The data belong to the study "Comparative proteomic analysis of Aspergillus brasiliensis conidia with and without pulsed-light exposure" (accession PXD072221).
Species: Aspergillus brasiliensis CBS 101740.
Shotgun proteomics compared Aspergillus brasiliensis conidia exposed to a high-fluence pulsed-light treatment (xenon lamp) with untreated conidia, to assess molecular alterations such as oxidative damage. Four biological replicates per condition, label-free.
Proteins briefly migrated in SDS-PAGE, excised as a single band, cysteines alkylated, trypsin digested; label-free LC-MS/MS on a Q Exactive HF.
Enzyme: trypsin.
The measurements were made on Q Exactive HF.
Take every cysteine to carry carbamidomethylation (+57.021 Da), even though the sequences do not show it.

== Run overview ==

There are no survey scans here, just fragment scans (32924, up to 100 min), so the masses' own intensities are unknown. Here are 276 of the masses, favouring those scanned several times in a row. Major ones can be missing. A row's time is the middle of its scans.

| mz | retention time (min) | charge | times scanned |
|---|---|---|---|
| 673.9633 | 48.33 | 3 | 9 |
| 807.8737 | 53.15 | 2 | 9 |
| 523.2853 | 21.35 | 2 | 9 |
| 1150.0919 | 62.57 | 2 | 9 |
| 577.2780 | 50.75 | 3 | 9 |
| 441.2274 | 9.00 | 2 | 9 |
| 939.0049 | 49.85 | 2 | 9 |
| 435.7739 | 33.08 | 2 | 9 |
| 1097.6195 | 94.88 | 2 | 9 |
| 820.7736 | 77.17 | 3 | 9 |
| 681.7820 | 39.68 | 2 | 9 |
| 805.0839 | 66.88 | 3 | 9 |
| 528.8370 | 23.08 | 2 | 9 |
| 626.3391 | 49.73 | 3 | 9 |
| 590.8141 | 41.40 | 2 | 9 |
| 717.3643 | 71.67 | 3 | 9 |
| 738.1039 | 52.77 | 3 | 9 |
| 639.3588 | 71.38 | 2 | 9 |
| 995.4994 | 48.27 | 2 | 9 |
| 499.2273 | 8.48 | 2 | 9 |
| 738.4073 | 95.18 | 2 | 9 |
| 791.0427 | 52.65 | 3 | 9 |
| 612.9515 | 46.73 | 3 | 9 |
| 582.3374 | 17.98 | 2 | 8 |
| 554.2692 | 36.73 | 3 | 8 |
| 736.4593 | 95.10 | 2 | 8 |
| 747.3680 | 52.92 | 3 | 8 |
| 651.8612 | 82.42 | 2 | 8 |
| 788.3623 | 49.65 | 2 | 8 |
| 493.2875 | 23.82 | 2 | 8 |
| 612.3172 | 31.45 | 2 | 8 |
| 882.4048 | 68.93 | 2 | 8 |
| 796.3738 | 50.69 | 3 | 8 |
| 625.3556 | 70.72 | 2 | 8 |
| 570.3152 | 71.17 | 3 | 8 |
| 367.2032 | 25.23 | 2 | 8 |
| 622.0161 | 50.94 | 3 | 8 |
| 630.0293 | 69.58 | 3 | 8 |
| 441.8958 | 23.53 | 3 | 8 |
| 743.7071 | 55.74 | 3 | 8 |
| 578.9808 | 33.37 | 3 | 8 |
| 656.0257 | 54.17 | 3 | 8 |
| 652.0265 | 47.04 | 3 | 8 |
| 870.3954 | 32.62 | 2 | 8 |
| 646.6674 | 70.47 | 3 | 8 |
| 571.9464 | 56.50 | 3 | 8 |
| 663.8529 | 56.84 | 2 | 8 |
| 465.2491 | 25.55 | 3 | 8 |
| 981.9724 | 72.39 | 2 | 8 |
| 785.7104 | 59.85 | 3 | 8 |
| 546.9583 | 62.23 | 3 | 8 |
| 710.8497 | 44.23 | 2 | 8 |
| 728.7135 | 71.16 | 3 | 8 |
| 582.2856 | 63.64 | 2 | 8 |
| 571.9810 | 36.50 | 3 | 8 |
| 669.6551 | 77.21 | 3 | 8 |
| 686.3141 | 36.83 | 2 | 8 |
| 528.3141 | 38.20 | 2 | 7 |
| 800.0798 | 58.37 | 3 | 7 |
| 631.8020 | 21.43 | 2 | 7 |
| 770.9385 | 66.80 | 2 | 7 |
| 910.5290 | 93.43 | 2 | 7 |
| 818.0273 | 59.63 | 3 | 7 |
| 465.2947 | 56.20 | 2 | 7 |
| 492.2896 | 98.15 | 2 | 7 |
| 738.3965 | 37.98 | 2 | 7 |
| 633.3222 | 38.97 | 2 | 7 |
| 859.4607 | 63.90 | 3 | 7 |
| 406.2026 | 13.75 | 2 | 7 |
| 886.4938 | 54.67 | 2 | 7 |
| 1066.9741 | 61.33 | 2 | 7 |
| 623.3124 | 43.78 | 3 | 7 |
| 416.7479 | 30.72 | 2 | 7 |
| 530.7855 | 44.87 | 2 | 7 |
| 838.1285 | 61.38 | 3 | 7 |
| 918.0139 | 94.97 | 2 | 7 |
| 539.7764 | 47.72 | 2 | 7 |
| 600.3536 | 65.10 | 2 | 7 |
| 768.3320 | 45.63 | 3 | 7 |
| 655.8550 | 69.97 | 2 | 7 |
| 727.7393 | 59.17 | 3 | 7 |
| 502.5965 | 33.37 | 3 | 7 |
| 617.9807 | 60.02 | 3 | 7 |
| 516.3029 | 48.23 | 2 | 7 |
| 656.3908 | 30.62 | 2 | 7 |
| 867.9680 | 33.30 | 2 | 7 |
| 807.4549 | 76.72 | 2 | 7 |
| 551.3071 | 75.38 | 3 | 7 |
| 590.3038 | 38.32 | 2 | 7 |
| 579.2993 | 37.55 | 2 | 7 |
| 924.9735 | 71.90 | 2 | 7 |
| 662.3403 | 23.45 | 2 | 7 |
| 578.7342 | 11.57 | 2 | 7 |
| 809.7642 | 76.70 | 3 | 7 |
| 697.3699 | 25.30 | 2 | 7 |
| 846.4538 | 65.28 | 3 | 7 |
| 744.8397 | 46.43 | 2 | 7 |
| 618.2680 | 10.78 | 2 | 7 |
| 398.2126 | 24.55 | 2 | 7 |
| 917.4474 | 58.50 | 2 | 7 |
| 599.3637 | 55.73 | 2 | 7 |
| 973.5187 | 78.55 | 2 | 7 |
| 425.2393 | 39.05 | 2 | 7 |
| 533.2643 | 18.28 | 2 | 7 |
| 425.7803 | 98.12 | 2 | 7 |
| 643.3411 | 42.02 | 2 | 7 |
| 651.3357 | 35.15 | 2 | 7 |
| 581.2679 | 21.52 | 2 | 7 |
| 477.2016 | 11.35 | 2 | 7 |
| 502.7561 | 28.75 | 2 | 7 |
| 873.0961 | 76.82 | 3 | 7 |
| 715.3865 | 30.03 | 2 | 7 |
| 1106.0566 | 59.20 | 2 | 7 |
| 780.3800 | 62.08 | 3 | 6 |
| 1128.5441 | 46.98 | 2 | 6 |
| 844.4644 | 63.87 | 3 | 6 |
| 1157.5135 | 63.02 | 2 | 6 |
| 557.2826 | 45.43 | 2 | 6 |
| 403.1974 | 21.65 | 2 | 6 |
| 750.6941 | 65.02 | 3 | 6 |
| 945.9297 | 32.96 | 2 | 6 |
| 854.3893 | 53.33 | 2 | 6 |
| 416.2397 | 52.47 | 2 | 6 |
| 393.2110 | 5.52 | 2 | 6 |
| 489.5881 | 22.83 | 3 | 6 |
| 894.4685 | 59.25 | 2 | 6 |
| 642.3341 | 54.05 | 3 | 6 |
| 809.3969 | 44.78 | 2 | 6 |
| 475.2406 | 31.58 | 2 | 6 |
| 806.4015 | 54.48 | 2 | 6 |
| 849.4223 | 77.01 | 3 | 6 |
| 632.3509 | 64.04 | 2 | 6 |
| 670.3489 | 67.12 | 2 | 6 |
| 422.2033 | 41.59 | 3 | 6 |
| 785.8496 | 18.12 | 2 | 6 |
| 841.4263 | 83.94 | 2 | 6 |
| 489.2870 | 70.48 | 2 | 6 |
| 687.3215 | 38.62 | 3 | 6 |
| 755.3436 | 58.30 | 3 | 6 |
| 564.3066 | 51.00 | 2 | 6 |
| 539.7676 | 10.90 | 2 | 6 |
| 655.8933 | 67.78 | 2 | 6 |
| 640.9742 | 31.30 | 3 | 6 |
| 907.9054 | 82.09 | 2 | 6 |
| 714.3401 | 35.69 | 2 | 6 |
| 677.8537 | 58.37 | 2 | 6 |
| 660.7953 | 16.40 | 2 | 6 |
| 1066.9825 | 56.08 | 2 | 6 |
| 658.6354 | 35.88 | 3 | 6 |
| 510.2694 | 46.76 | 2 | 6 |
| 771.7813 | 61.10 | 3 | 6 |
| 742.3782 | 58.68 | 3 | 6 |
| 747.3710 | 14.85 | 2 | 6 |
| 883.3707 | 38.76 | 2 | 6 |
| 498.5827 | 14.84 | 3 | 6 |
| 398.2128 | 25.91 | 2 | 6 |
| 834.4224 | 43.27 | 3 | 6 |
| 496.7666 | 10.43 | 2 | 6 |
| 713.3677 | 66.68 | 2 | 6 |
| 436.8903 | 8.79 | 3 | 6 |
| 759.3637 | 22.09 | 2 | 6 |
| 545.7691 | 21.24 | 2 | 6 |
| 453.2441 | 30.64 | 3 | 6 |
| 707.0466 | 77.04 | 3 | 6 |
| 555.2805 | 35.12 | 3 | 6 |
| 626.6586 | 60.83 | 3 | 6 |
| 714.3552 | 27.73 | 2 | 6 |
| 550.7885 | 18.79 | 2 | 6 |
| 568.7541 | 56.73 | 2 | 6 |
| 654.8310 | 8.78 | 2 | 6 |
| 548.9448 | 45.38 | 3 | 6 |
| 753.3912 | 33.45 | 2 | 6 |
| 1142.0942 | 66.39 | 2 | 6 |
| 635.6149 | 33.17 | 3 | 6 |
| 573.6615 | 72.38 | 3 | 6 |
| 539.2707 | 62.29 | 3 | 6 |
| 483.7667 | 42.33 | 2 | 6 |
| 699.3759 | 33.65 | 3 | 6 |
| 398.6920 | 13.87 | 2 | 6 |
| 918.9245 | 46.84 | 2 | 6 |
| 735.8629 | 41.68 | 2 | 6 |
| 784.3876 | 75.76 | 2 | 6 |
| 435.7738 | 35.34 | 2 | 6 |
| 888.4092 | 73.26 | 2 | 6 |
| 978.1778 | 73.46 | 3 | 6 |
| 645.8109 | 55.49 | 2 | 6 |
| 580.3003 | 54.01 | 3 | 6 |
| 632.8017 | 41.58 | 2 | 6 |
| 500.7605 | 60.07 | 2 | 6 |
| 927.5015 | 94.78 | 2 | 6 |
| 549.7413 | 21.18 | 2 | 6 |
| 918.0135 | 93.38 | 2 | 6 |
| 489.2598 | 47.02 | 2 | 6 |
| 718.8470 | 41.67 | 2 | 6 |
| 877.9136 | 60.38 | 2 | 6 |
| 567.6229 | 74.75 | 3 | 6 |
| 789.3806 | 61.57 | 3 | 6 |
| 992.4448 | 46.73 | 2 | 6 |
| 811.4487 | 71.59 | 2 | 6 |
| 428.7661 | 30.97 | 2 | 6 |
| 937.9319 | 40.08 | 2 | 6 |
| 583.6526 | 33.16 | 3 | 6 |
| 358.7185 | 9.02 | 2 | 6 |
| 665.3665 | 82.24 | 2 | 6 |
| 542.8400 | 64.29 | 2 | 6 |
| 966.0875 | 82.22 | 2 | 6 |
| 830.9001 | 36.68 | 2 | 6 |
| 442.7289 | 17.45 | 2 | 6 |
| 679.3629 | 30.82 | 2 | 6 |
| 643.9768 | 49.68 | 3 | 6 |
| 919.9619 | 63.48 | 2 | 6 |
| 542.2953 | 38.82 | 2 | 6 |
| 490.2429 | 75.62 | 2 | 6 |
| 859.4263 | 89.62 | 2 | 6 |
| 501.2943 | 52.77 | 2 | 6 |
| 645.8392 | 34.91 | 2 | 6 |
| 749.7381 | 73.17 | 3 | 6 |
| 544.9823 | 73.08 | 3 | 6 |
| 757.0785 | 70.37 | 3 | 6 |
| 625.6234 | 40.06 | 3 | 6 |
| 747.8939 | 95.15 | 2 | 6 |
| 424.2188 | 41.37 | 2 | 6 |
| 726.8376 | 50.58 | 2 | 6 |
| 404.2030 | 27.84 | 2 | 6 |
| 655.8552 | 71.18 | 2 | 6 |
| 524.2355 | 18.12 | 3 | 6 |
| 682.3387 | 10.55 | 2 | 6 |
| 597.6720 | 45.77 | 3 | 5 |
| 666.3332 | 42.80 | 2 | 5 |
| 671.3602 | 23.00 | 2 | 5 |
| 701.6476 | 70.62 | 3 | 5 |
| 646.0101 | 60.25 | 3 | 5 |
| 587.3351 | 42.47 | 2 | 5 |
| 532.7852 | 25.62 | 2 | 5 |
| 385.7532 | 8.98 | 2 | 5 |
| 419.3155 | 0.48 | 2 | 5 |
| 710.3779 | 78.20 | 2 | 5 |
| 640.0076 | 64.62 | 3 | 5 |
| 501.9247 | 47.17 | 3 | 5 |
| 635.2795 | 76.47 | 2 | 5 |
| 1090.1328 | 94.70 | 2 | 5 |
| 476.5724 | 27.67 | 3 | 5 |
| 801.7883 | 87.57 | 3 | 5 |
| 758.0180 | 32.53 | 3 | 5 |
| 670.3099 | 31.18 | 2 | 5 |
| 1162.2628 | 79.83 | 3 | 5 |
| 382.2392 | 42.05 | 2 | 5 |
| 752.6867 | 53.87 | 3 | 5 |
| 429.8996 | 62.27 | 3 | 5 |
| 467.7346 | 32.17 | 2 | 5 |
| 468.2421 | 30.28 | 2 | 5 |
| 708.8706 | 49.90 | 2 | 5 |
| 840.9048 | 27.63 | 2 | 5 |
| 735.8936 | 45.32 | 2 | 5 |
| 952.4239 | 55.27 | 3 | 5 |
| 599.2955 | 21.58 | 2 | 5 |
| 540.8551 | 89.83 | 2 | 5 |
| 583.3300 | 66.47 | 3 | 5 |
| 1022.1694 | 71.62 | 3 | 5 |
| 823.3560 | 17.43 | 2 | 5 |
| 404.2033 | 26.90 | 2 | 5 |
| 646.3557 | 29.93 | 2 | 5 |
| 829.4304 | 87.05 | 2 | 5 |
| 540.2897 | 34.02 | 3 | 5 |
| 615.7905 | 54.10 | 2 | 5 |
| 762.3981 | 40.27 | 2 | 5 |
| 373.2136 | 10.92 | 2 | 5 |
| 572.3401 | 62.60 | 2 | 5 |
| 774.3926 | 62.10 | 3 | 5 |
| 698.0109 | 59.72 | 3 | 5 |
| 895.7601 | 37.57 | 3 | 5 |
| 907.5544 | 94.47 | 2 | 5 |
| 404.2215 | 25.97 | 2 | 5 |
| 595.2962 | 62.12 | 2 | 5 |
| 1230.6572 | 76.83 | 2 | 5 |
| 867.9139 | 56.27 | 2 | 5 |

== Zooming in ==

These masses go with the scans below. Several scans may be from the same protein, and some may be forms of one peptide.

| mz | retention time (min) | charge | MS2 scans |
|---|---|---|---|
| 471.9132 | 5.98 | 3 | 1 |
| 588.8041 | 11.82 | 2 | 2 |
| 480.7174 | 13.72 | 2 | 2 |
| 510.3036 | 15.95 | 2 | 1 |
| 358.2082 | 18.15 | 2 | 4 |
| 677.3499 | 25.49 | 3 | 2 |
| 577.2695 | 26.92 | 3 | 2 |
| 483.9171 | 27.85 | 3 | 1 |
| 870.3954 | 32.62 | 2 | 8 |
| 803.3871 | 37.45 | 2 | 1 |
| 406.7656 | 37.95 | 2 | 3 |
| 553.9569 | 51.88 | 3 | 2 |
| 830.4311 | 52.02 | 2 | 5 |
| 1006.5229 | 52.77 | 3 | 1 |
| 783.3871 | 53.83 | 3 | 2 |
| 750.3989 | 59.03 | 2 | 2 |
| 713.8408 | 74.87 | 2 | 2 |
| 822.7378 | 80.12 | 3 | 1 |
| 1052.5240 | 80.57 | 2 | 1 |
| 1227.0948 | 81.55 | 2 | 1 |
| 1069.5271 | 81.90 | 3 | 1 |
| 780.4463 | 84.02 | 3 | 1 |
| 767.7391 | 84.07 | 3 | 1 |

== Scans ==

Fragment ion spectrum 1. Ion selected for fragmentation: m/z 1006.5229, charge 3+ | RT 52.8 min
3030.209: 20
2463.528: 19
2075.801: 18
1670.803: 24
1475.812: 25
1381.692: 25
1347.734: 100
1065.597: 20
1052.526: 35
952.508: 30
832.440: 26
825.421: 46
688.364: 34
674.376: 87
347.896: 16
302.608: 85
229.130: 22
Assigned peaks:
* 674.376 = y14²⁺
* 688.364 = y8
* 825.421 = y9
* 832.440 = y18²⁺
* 952.508 = b10
* 1065.597 = b11
* 1347.734 = y14
* 1475.812 = y16
* 1670.803 = b18
Proposed sequence: GAGAPLKDIEISSDSTGAPVVNLHGAAAEAAK - 60%
Source protein: Fatty acid synthase subunit alpha (ASPBRDRAFT_205359, A0A1L9UUG5), if the peptide is right

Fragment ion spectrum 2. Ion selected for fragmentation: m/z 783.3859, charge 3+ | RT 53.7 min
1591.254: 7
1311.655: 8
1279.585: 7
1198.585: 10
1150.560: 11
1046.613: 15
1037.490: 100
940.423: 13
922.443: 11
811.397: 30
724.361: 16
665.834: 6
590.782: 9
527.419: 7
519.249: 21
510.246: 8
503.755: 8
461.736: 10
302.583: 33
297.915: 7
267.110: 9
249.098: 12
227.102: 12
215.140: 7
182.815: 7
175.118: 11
Assigned peaks:
* 175.118 = y1
* 227.102 = int(PE)
* 249.098 = b2-H2O
* 267.110 = b2
* 461.736 = b8²⁺
* 510.246 = y9-H2O²⁺
* 519.249 = y9²⁺
* 590.782 = b10-H2O²⁺
* 724.361 = y6
* 811.397 = y7
* 922.443 = y8-H2O
* 940.423 = y8
* 1037.490 = y9
* 1150.560 = y10
* 1198.585 = b10
* 1311.655 = b11
Proposed sequence: EHGEKVEIFELPESGEYTVR - 90%
Source protein: Fatty acid synthase subunit alpha (ASPBRDRAFT_205359, A0A1L9UUG5)

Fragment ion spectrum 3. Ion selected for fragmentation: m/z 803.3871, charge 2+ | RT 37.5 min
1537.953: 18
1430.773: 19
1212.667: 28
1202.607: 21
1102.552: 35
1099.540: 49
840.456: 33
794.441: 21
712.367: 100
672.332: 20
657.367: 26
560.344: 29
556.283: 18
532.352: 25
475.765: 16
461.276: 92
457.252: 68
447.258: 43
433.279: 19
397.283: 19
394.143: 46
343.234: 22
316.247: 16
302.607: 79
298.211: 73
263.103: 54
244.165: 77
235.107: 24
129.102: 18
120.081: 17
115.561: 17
Assigned peaks:
* 120.081 = Imm-F
* 235.107 = a2
* 263.103 = b2
* 394.143 = b3
* 672.332 = y13²⁺
* 712.367 = y7
* 840.456 = y8
* 1099.540 = y11
Proposed sequence: DFMLSGDKPPNAASR - 90%
Source protein: linoleate 8R-lipoxygenase (ASPBRDRAFT_127895, A0A1L9UH05)

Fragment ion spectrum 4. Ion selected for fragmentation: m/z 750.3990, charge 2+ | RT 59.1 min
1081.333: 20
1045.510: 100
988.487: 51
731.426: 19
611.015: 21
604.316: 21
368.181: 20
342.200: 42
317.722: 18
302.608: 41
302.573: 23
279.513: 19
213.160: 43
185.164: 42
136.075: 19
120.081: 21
Assigned peaks:
* 185.164 = a2
* 213.160 = b2
* 342.200 = b3
* 604.316 = y6
* 988.487 = y10
* 1045.510 = y11
Proposed sequence: IVEIGPADTLGGMAR - 90%
Source protein: Fatty acid synthase subunit alpha (ASPBRDRAFT_205359, A0A1L9UUG5)

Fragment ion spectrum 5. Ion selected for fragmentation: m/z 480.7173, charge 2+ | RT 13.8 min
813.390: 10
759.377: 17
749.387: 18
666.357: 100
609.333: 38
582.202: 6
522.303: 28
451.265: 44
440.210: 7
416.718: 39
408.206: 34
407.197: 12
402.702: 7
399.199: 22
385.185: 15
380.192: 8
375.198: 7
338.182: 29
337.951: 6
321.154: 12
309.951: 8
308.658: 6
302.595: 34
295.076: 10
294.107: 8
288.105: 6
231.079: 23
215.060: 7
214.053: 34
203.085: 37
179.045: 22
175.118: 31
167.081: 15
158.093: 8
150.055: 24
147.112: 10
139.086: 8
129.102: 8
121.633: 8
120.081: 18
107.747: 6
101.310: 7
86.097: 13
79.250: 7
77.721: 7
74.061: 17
Assigned peaks:
* 86.097 = Imm-L/I
* 158.093 = y1-NH3
* 175.118 = y1
* 231.079 = b2-CH4SO
* 295.076 = b2
* 321.154 = y2-NH3
* 338.182 = y2
* 375.198 = y7-CH4SO²⁺
* 407.197 = y7²⁺
* 451.265 = y3
* 522.303 = y4
* 609.333 = y5
* 666.357 = y6
* 749.387 = y7-CH4SO
* 813.390 = y7
Proposed sequence: M[Oxidation]M[Oxidation]GSALYR - 99%
Source protein: linoleate 8R-lipoxygenase (ASPBRDRAFT_127895, A0A1L9UH05)

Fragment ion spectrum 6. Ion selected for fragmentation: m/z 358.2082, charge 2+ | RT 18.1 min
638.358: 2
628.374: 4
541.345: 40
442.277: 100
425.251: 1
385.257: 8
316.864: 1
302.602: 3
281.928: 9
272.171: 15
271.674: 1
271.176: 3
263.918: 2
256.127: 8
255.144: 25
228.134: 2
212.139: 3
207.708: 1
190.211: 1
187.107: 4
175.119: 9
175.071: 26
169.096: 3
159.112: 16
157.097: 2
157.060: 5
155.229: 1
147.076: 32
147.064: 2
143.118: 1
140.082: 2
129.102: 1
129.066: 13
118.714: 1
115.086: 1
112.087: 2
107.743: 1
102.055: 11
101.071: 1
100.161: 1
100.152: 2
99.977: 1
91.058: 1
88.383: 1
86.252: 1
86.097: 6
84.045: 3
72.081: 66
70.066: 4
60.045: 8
Assigned peaks:
* 60.045 = a1
* 70.066 = Imm-P
* 72.081 = Imm-V
* 86.097 = Imm-L/I
* 112.087 = Imm-R-NH3
* 129.102 = int(VG-CO)
* 147.076 = a2
* 157.060 = b2-H2O
* 157.097 = int(VG)
* 159.112 = int(SV-CO)
* 169.096 = int(SV-H2O)
* 175.071 = b2
* 175.119 = y1
* 187.107 = int(SV)
* 255.144 = y2-NH3
* 256.127 = b3-H2O
* 271.176 = y5²⁺
* 272.171 = y2
* 385.257 = y3
* 425.251 = y4-NH3
* 442.277 = y4
* 541.345 = y5
* 628.374 = y6
Proposed sequence: SSVGLPR - 99%
Source protein: linoleate 8R-lipoxygenase (ASPBRDRAFT_127895, A0A1L9UH05)

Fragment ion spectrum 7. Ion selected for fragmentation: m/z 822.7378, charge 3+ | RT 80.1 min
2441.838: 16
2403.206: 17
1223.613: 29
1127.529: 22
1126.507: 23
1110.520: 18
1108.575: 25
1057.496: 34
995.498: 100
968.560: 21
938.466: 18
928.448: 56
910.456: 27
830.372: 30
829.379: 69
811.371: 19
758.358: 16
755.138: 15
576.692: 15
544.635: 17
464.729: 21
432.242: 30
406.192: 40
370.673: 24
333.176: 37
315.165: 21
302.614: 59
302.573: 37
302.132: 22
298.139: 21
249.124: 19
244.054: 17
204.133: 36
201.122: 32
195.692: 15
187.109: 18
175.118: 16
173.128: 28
Assigned peaks:
* 187.109 = y2-NH3
* 204.133 = y2
* 302.132 = int(SVD)
* 315.165 = y3-H2O
* 333.176 = y3
* 432.242 = y4
* 758.358 = b8
* 811.371 = b9-H2O
* 829.379 = b9
* 910.456 = b10-H2O
* 928.448 = b10
* 938.466 = y8
* 995.498 = y9
* 1057.496 = b11
* 1108.575 = y10
* 1126.507 = b12-H2O
* 1223.613 = y11
Proposed sequence: TPVGACATAVESVDIGYETIVEGK - 90%
Source protein: Fatty acid synthase subunit alpha (ASPBRDRAFT_205359, A0A1L9UUG5)

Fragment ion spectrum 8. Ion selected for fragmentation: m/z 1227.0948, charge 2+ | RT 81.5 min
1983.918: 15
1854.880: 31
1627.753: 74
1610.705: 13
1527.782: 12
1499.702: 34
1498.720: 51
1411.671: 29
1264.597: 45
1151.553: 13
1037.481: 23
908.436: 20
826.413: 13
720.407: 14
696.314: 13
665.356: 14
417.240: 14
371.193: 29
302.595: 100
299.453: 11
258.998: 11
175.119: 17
Assigned peaks:
* 175.119 = y1
* 371.193 = b4
* 417.240 = y3
* 665.356 = y5
* 696.314 = b7-NH3
* 826.413 = b8
* 908.436 = y7
* 1037.481 = y8
* 1264.597 = y10
* 1411.671 = y11
* 1498.720 = y12
* 1610.705 = y13-NH3
* 1627.753 = y13
* 1854.880 = y15
* 1983.918 = y16
Proposed sequence: VGVDVENIESFNIENETFIER - 99%
Source protein: Fatty acid synthase subunit alpha (ASPBRDRAFT_205359, A0A1L9UUG5)

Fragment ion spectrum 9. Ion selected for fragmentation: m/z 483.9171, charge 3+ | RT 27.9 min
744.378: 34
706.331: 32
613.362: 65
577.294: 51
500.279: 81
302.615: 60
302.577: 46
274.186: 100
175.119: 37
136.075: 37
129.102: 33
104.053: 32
Assigned peaks:
* 104.053 = Imm-M
* 175.119 = y1
* 274.186 = y2
* 500.279 = b4
* 577.294 = y5
* 613.362 = b5
* 706.331 = y6
Proposed sequence: LRTEIMETSDVR - 99%
Source protein: Fatty acid synthase subunit alpha (ASPBRDRAFT_205359, A0A1L9UUG5)

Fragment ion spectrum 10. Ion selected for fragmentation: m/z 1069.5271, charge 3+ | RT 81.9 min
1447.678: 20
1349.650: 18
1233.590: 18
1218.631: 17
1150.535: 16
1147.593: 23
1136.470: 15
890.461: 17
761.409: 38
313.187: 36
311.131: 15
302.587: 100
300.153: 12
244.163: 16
Assigned peaks:
* 300.153 = int(GIE)
* 313.187 = b3
* 761.409 = y7
* 890.461 = y8
* 1147.593 = y11
* 1218.631 = y12
Proposed sequence: ALQAQLDLWQAEHGDFYASGIEPAFDALK via the M+2 peak - 55%
Source protein: Fatty acid synthase subunit alpha (ASPBRDRAFT_205359, A0A1L9UUG5), if the peptide is right

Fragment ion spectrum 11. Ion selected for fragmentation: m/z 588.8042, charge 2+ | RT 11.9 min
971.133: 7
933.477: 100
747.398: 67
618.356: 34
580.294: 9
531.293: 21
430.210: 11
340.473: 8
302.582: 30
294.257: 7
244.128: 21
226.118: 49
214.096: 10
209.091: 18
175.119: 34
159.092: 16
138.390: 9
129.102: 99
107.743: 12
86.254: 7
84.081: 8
Assigned peaks:
* 84.081 = Imm-K-NH3
* 159.092 = Imm-W
* 175.119 = y1
* 226.118 = b2-H2O
* 244.128 = b2
* 430.210 = b3
* 531.293 = y8²⁺
* 580.294 = precursor-NH3²⁺
* 618.356 = y5
* 747.398 = y6
* 933.477 = y7
Proposed sequence: DKWESEVKR - 99%
Source protein: linoleate 8R-lipoxygenase (ASPBRDRAFT_127895, A0A1L9UH05)

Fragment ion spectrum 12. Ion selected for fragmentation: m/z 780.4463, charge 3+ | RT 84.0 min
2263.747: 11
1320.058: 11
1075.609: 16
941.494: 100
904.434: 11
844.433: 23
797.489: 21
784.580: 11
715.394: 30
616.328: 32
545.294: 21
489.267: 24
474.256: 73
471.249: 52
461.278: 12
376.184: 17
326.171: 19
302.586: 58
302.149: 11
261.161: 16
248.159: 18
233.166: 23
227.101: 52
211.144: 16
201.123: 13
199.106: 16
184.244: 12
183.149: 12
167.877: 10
Assigned peaks:
* 183.149 = int(PL-CO)
* 199.106 = int(TP)
* 211.144 = int(PL)
* 227.101 = int(PE)
* 233.166 = a2
* 248.159 = y2
* 261.161 = b2
* 326.171 = int(PEV)
* 376.184 = b3
* 471.249 = y9²⁺
* 474.256 = y4
* 489.267 = b4
* 545.294 = y5
* 616.328 = y6
* 715.394 = y7
* 844.433 = y8
* 941.494 = y9
* 1075.609 = b9
Proposed sequence: FLDLIKPFTPLLPEVAAPETK - 99%
Source protein: Translocon Sec61/SecY plug domain-containing protein (ASPBRDRAFT_184295, A0A1L9UA36)

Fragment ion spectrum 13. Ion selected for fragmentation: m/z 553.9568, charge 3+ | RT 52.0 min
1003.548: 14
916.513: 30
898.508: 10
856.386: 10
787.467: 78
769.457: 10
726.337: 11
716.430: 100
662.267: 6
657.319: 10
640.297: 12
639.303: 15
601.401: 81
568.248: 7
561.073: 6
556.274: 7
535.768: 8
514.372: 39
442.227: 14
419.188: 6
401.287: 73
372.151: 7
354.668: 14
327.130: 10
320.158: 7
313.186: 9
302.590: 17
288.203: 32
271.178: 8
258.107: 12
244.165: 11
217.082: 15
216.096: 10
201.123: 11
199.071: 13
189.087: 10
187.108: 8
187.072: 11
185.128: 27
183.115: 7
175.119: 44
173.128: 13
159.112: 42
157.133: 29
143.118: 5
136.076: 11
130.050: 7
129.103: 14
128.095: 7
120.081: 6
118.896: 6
Assigned peaks:
* 157.133 = a2
* 173.128 = int(SL-CO)
* 175.119 = y1
* 183.115 = int(SL-H2O)
* 185.128 = b2
* 187.072 = int(AD)
* 189.087 = int(TS)
* 199.071 = int(SE-H2O)
* 201.123 = int(SL)
* 216.096 = int(NT)
* 217.082 = int(SE)
* 258.107 = int(QE)
* 271.178 = y2-NH3
* 288.203 = y2
* 313.186 = b3
* 372.151 = int(QEN)
* 401.287 = y3
* 442.227 = b4
* 514.372 = y4
* 556.274 = b5
* 601.401 = y5
* 639.303 = b6-H2O
* 640.297 = b6-NH3
* 657.319 = b6
* 716.430 = y6
* 726.337 = b7-H2O
* 769.457 = y7-H2O
* 787.467 = y7
* 898.508 = y8-H2O
* 916.513 = y8
* 1003.548 = y9
Proposed sequence: LAQENTSEADSLLLR - 99%
Source protein: linoleate 8R-lipoxygenase (ASPBRDRAFT_127895, A0A1L9UH05)

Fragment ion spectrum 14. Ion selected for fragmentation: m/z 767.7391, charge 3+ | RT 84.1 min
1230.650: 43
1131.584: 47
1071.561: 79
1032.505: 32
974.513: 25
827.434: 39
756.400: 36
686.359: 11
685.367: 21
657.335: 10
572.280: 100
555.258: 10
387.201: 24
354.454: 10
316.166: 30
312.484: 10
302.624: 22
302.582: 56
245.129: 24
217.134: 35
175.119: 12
Assigned peaks:
* 175.119 = y1
* 217.134 = int(PF-CO)
* 245.129 = int(PF)
* 316.166 = int(PFA)
* 387.201 = int(PFAA)
* 555.258 = y5-NH3
* 572.280 = y5
* 657.335 = b6
* 685.367 = y6
* 756.400 = y7
* 827.434 = y8
* 974.513 = y9
* 1032.505 = b9
* 1071.561 = y10
* 1131.584 = b10
* 1230.650 = b11
Proposed sequence: KGLGWDLDFVVPFAAIPENGR - 99%
Source protein: Fatty acid synthase subunit alpha (ASPBRDRAFT_205359, A0A1L9UUG5)

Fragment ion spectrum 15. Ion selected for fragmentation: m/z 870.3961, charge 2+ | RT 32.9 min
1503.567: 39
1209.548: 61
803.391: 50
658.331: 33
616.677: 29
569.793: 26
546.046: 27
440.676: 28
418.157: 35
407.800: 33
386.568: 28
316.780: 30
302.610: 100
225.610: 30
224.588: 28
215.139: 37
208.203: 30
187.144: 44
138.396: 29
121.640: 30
Assigned peaks: no assignments
Proposed sequence: no peptide assigned

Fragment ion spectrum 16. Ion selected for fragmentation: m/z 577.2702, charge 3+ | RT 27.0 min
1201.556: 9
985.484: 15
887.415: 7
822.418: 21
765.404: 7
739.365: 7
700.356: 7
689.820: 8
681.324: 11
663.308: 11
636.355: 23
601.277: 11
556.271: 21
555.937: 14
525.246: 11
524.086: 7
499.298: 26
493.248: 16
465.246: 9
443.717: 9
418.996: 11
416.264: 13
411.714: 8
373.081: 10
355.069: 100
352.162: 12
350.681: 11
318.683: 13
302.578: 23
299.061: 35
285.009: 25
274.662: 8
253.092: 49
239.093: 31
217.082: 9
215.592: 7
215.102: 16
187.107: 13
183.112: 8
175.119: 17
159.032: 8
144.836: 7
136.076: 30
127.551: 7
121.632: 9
Assigned peaks:
* 136.076 = Imm-Y
* 175.119 = y1
* 253.092 = b2
* 318.683 = y5-CH4SO²⁺
* 350.681 = y5²⁺
* 352.162 = b3
* 411.714 = y7-CH4SO²⁺
* 416.264 = y3
* 443.717 = y7²⁺
* 465.246 = b4
* 493.248 = y8-CH4SO²⁺
* 499.298 = y4-CH4SO
* 525.246 = y8²⁺
* 555.937 = precursor-CH4SO³⁺
* 556.271 = precursor-CH4SO³⁺+i
* 636.355 = y5-CH4SO
* 663.308 = b6-H2O
* 681.324 = b6
* 689.820 = y11²⁺
* 700.356 = y5
* 739.365 = y12²⁺
* 765.404 = y6-CH4SO
* 822.418 = y7-CH4SO
* 985.484 = y8-CH4SO
* 1201.556 = y10-CH4SO
Proposed sequence: HDVLSEYGEHM[Oxidation]IQR - 99%
Source protein: linoleate 8R-lipoxygenase (ASPBRDRAFT_127895, A0A1L9UH05)

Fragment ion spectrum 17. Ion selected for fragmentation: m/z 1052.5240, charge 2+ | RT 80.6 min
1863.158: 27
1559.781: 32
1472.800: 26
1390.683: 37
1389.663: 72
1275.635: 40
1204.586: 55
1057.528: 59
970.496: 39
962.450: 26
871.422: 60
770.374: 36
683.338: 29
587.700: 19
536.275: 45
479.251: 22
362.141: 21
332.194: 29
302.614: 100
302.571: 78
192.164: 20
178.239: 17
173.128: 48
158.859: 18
Assigned peaks:
* 173.128 = a2
* 332.194 = y3
* 479.251 = y4
* 536.275 = y5
* 683.338 = y6
* 770.374 = y7
* 871.422 = y8
* 970.496 = y9
* 1057.528 = y10
* 1204.586 = y11
* 1275.635 = y12
* 1389.663 = y13
* 1559.781 = y15
Proposed sequence: SIQTDGINAFSVTSFGFGQK - 99%
Source protein: Fatty acid synthase subunit alpha (ASPBRDRAFT_205359, A0A1L9UUG5)

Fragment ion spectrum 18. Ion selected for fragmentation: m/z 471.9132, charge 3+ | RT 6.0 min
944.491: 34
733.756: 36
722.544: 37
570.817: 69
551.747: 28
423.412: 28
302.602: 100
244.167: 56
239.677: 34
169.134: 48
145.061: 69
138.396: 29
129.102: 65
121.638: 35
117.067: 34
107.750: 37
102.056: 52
Assigned peaks:
* 102.056 = Imm-E
* 117.067 = a2
* 129.102 = y1-H2O
* 145.061 = b2
* 244.167 = y2
* 570.817 = y10²⁺
* 944.491 = y8
Proposed sequence: SGEPVDDKDVKPK - 90%
Source protein: Fatty acid synthase subunit alpha (ASPBRDRAFT_205359, A0A1L9UUG5)

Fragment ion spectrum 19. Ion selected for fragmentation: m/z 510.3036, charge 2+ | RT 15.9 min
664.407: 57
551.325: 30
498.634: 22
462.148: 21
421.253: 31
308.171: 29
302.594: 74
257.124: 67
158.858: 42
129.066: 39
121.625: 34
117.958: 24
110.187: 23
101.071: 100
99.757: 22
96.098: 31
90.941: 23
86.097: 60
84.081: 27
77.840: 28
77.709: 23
Assigned peaks:
* 84.081 = Imm-K-NH3
* 86.097 = Imm-L/I
* 101.071 = a2
* 129.066 = b2
* 257.124 = b3
* 308.171 = int(GIH)
* 421.253 = int(IGIH)
* 551.325 = y5
* 664.407 = y6
Proposed sequence: GAQVIGIHPK - 90%
Source protein: Fatty acid synthase subunit alpha (ASPBRDRAFT_205359, A0A1L9UUG5)

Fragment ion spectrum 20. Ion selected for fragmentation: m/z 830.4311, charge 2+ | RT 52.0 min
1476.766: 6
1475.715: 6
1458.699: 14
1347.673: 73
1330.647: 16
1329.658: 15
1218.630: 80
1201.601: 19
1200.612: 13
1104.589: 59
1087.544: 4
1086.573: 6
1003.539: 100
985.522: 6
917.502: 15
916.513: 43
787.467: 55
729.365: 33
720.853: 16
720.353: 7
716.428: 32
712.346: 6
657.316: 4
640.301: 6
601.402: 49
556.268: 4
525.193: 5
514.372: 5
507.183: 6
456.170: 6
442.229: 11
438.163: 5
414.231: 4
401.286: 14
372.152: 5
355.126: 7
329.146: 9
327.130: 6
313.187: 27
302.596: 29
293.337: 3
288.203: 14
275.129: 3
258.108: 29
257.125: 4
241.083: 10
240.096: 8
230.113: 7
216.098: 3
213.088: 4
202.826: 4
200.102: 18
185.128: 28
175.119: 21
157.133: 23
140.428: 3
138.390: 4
Same neutral mass as scan 13, at another charge and at about the same time. Shared peaks include scan 13's y2, y3, y4, y5, y6, y7, y8 and y9.
Assigned peaks:
* 157.133 = a2
* 175.119 = y1
* 185.128 = b2
* 200.102 = int(AQ)
* 216.098 = int(NT)
* 230.113 = int(QE-CO)
* 240.096 = int(QE-H2O)
* 258.108 = int(QE)
* 288.203 = y2
* 313.187 = b3
* 329.146 = int(AQE)
* 372.152 = int(QEN)
* 401.286 = y3
* 414.231 = a4
* 442.229 = b4
* 514.372 = y4
* 556.268 = b5
* 601.402 = y5
* 657.316 = b6
* 716.428 = y6
* 729.365 = y13-H2O²⁺
* 787.467 = y7
* 916.513 = y8
* 985.522 = y9-H2O
* 1003.539 = y9
* 1086.573 = y10-H2O
* 1104.589 = y10
* 1200.612 = y11-H2O
* 1201.601 = y11-NH3
* 1218.630 = y11
* 1329.658 = y12-H2O
* 1330.647 = y12-NH3
* 1347.673 = y12
* 1458.699 = y13-NH3
Proposed sequence: LAQENTSEADSLLLR - 99%
Source protein: linoleate 8R-lipoxygenase (ASPBRDRAFT_127895, A0A1L9UH05)

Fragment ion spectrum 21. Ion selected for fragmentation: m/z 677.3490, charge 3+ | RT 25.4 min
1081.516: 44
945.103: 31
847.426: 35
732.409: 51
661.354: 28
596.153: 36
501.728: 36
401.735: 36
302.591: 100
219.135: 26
Assigned peaks:
* 401.735 = b7-H2O²⁺
* 661.354 = y6
* 732.409 = y7
* 847.426 = y8
* 1081.516 = y10
Proposed sequence: RTLASKYEAYDAATSVQR - 60%
Source protein: Fatty acid synthase subunit alpha (ASPBRDRAFT_205359, A0A1L9UUG5), if the peptide is right

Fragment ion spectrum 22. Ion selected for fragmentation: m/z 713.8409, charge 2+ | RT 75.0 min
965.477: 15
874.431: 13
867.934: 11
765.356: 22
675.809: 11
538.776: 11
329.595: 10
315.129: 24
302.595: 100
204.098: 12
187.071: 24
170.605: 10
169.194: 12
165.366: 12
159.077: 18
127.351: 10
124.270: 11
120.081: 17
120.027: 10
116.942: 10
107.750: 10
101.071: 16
Assigned peaks:
* 101.071 = Imm-Q
* 120.081 = Imm-F
* 159.077 = a2
* 187.071 = b2
* 315.129 = b3
* 765.356 = y6
* 965.477 = y8
Proposed sequence: DAQFSLGNNFWK - 90%
Source protein: Fatty acid synthase subunit alpha (ASPBRDRAFT_205359, A0A1L9UUG5)

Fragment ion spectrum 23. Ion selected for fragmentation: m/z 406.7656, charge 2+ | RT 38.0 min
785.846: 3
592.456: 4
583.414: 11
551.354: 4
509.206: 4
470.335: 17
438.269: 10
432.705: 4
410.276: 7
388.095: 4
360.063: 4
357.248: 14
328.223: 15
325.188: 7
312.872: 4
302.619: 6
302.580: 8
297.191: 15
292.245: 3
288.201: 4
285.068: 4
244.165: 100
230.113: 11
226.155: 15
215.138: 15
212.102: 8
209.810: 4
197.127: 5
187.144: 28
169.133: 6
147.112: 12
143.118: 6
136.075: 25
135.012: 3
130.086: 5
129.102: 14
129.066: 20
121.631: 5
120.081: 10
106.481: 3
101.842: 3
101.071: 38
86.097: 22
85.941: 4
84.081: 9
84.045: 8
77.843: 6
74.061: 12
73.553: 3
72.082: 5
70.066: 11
Assigned peaks:
* 70.066 = Imm-P
* 74.061 = Imm-T
* 84.081 = Imm-K-NH3
* 86.097 = Imm-L/I
* 101.071 = a2
* 129.066 = b2
* 129.102 = y1-H2O
* 130.086 = y1-NH3
* 147.112 = y1
* 187.144 = int(TL-CO)
* 197.127 = int(TL-H2O)
* 212.102 = b3-H2O
* 215.138 = int(TL)
* 226.155 = y2-H2O
* 230.113 = b3
* 244.165 = y2
* 325.188 = b4-H2O
* 328.223 = int(TLL)
* 357.248 = y3
* 438.269 = b5-H2O
* 470.335 = y4
* 551.354 = b6-H2O
* 583.414 = y5
Proposed sequence: GATLLIPK - 99%
Source protein: Fatty acid synthase subunit alpha (ASPBRDRAFT_205359, A0A1L9UUG5)

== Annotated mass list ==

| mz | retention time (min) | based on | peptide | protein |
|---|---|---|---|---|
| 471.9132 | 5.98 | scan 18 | SGEPVDDKDVKPK | Fatty acid synthase subunit alpha (A0A1L9UUG5) |
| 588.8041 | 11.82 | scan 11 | DKWESEVKR | linoleate 8R-lipoxygenase (A0A1L9UH05) |
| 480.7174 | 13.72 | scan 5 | M[Oxidation]M[Oxidation]GSALYR | linoleate 8R-lipoxygenase (A0A1L9UH05) |
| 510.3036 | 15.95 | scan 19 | GAQVIGIHPK | Fatty acid synthase subunit alpha (A0A1L9UUG5) |
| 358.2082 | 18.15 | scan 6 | SSVGLPR | linoleate 8R-lipoxygenase (A0A1L9UH05) |
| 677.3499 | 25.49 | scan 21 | RTLASKYEAYDAATSVQR (uncertain) | Fatty acid synthase subunit alpha (A0A1L9UUG5), if the peptide is right |
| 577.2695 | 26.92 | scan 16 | HDVLSEYGEHM[Oxidation]IQR | linoleate 8R-lipoxygenase (A0A1L9UH05) |
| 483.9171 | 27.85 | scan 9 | LRTEIMETSDVR | Fatty acid synthase subunit alpha (A0A1L9UUG5) |
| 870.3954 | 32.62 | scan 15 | unlabelled | - |
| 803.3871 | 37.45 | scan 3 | DFMLSGDKPPNAASR | linoleate 8R-lipoxygenase (A0A1L9UH05) |
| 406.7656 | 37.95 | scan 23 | GATLLIPK | Fatty acid synthase subunit alpha (A0A1L9UUG5) |
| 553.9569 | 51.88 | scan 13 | LAQENTSEADSLLLR | linoleate 8R-lipoxygenase (A0A1L9UH05) |
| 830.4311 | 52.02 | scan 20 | LAQENTSEADSLLLR | linoleate 8R-lipoxygenase (A0A1L9UH05) |
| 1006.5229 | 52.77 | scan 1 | GAGAPLKDIEISSDSTGAPVVNLHGAAAEAAK (uncertain) | Fatty acid synthase subunit alpha (A0A1L9UUG5), if the peptide is right |
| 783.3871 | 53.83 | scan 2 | EHGEKVEIFELPESGEYTVR | Fatty acid synthase subunit alpha (A0A1L9UUG5) |
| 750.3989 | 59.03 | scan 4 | IVEIGPADTLGGMAR | Fatty acid synthase subunit alpha (A0A1L9UUG5) |
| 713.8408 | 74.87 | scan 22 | DAQFSLGNNFWK | Fatty acid synthase subunit alpha (A0A1L9UUG5) |
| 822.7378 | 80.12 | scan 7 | TPVGACATAVESVDIGYETIVEGK | Fatty acid synthase subunit alpha (A0A1L9UUG5) |
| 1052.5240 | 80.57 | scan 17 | SIQTDGINAFSVTSFGFGQK | Fatty acid synthase subunit alpha (A0A1L9UUG5) |
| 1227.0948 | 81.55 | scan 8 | VGVDVENIESFNIENETFIER | Fatty acid synthase subunit alpha (A0A1L9UUG5) |
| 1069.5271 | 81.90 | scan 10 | ALQAQLDLWQAEHGDFYASGIEPAFDALK via the M+2 peak (uncertain) | Fatty acid synthase subunit alpha (A0A1L9UUG5), if the peptide is right |
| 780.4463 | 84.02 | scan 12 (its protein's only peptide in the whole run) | FLDLIKPFTPLLPEVAAPETK | Translocon Sec61/SecY plug domain-containing protein (A0A1L9UA36) (rests on one peptide) |
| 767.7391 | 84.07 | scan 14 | KGLGWDLDFVVPFAAIPENGR | Fatty acid synthase subunit alpha (A0A1L9UUG5) |

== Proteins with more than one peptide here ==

- Scans 2, 4, 7, 8, 9, 14, 17, 18, 19, 22 and 23: 11 peptides of Fatty acid synthase subunit alpha (ASPBRDRAFT_205359, A0A1L9UUG5). These scans cover residues 44-58, 734-754, 918-929, 1055-1067, 1122-1141, 1145-1152, 1275-1298, 1482-1493, 1609-1638 and 1745-1765 of its 1862 residues. Scans 1, 10 and 21 may belong here too.
- Scans 3, 5, 6, 11, 13, 16 and 20: 6 peptides of linoleate 8R-lipoxygenase (ASPBRDRAFT_127895, A0A1L9UH05). These scans cover residues 695-709, 711-727, 849-862, 915-929 and 939-945 of its 1081 residues.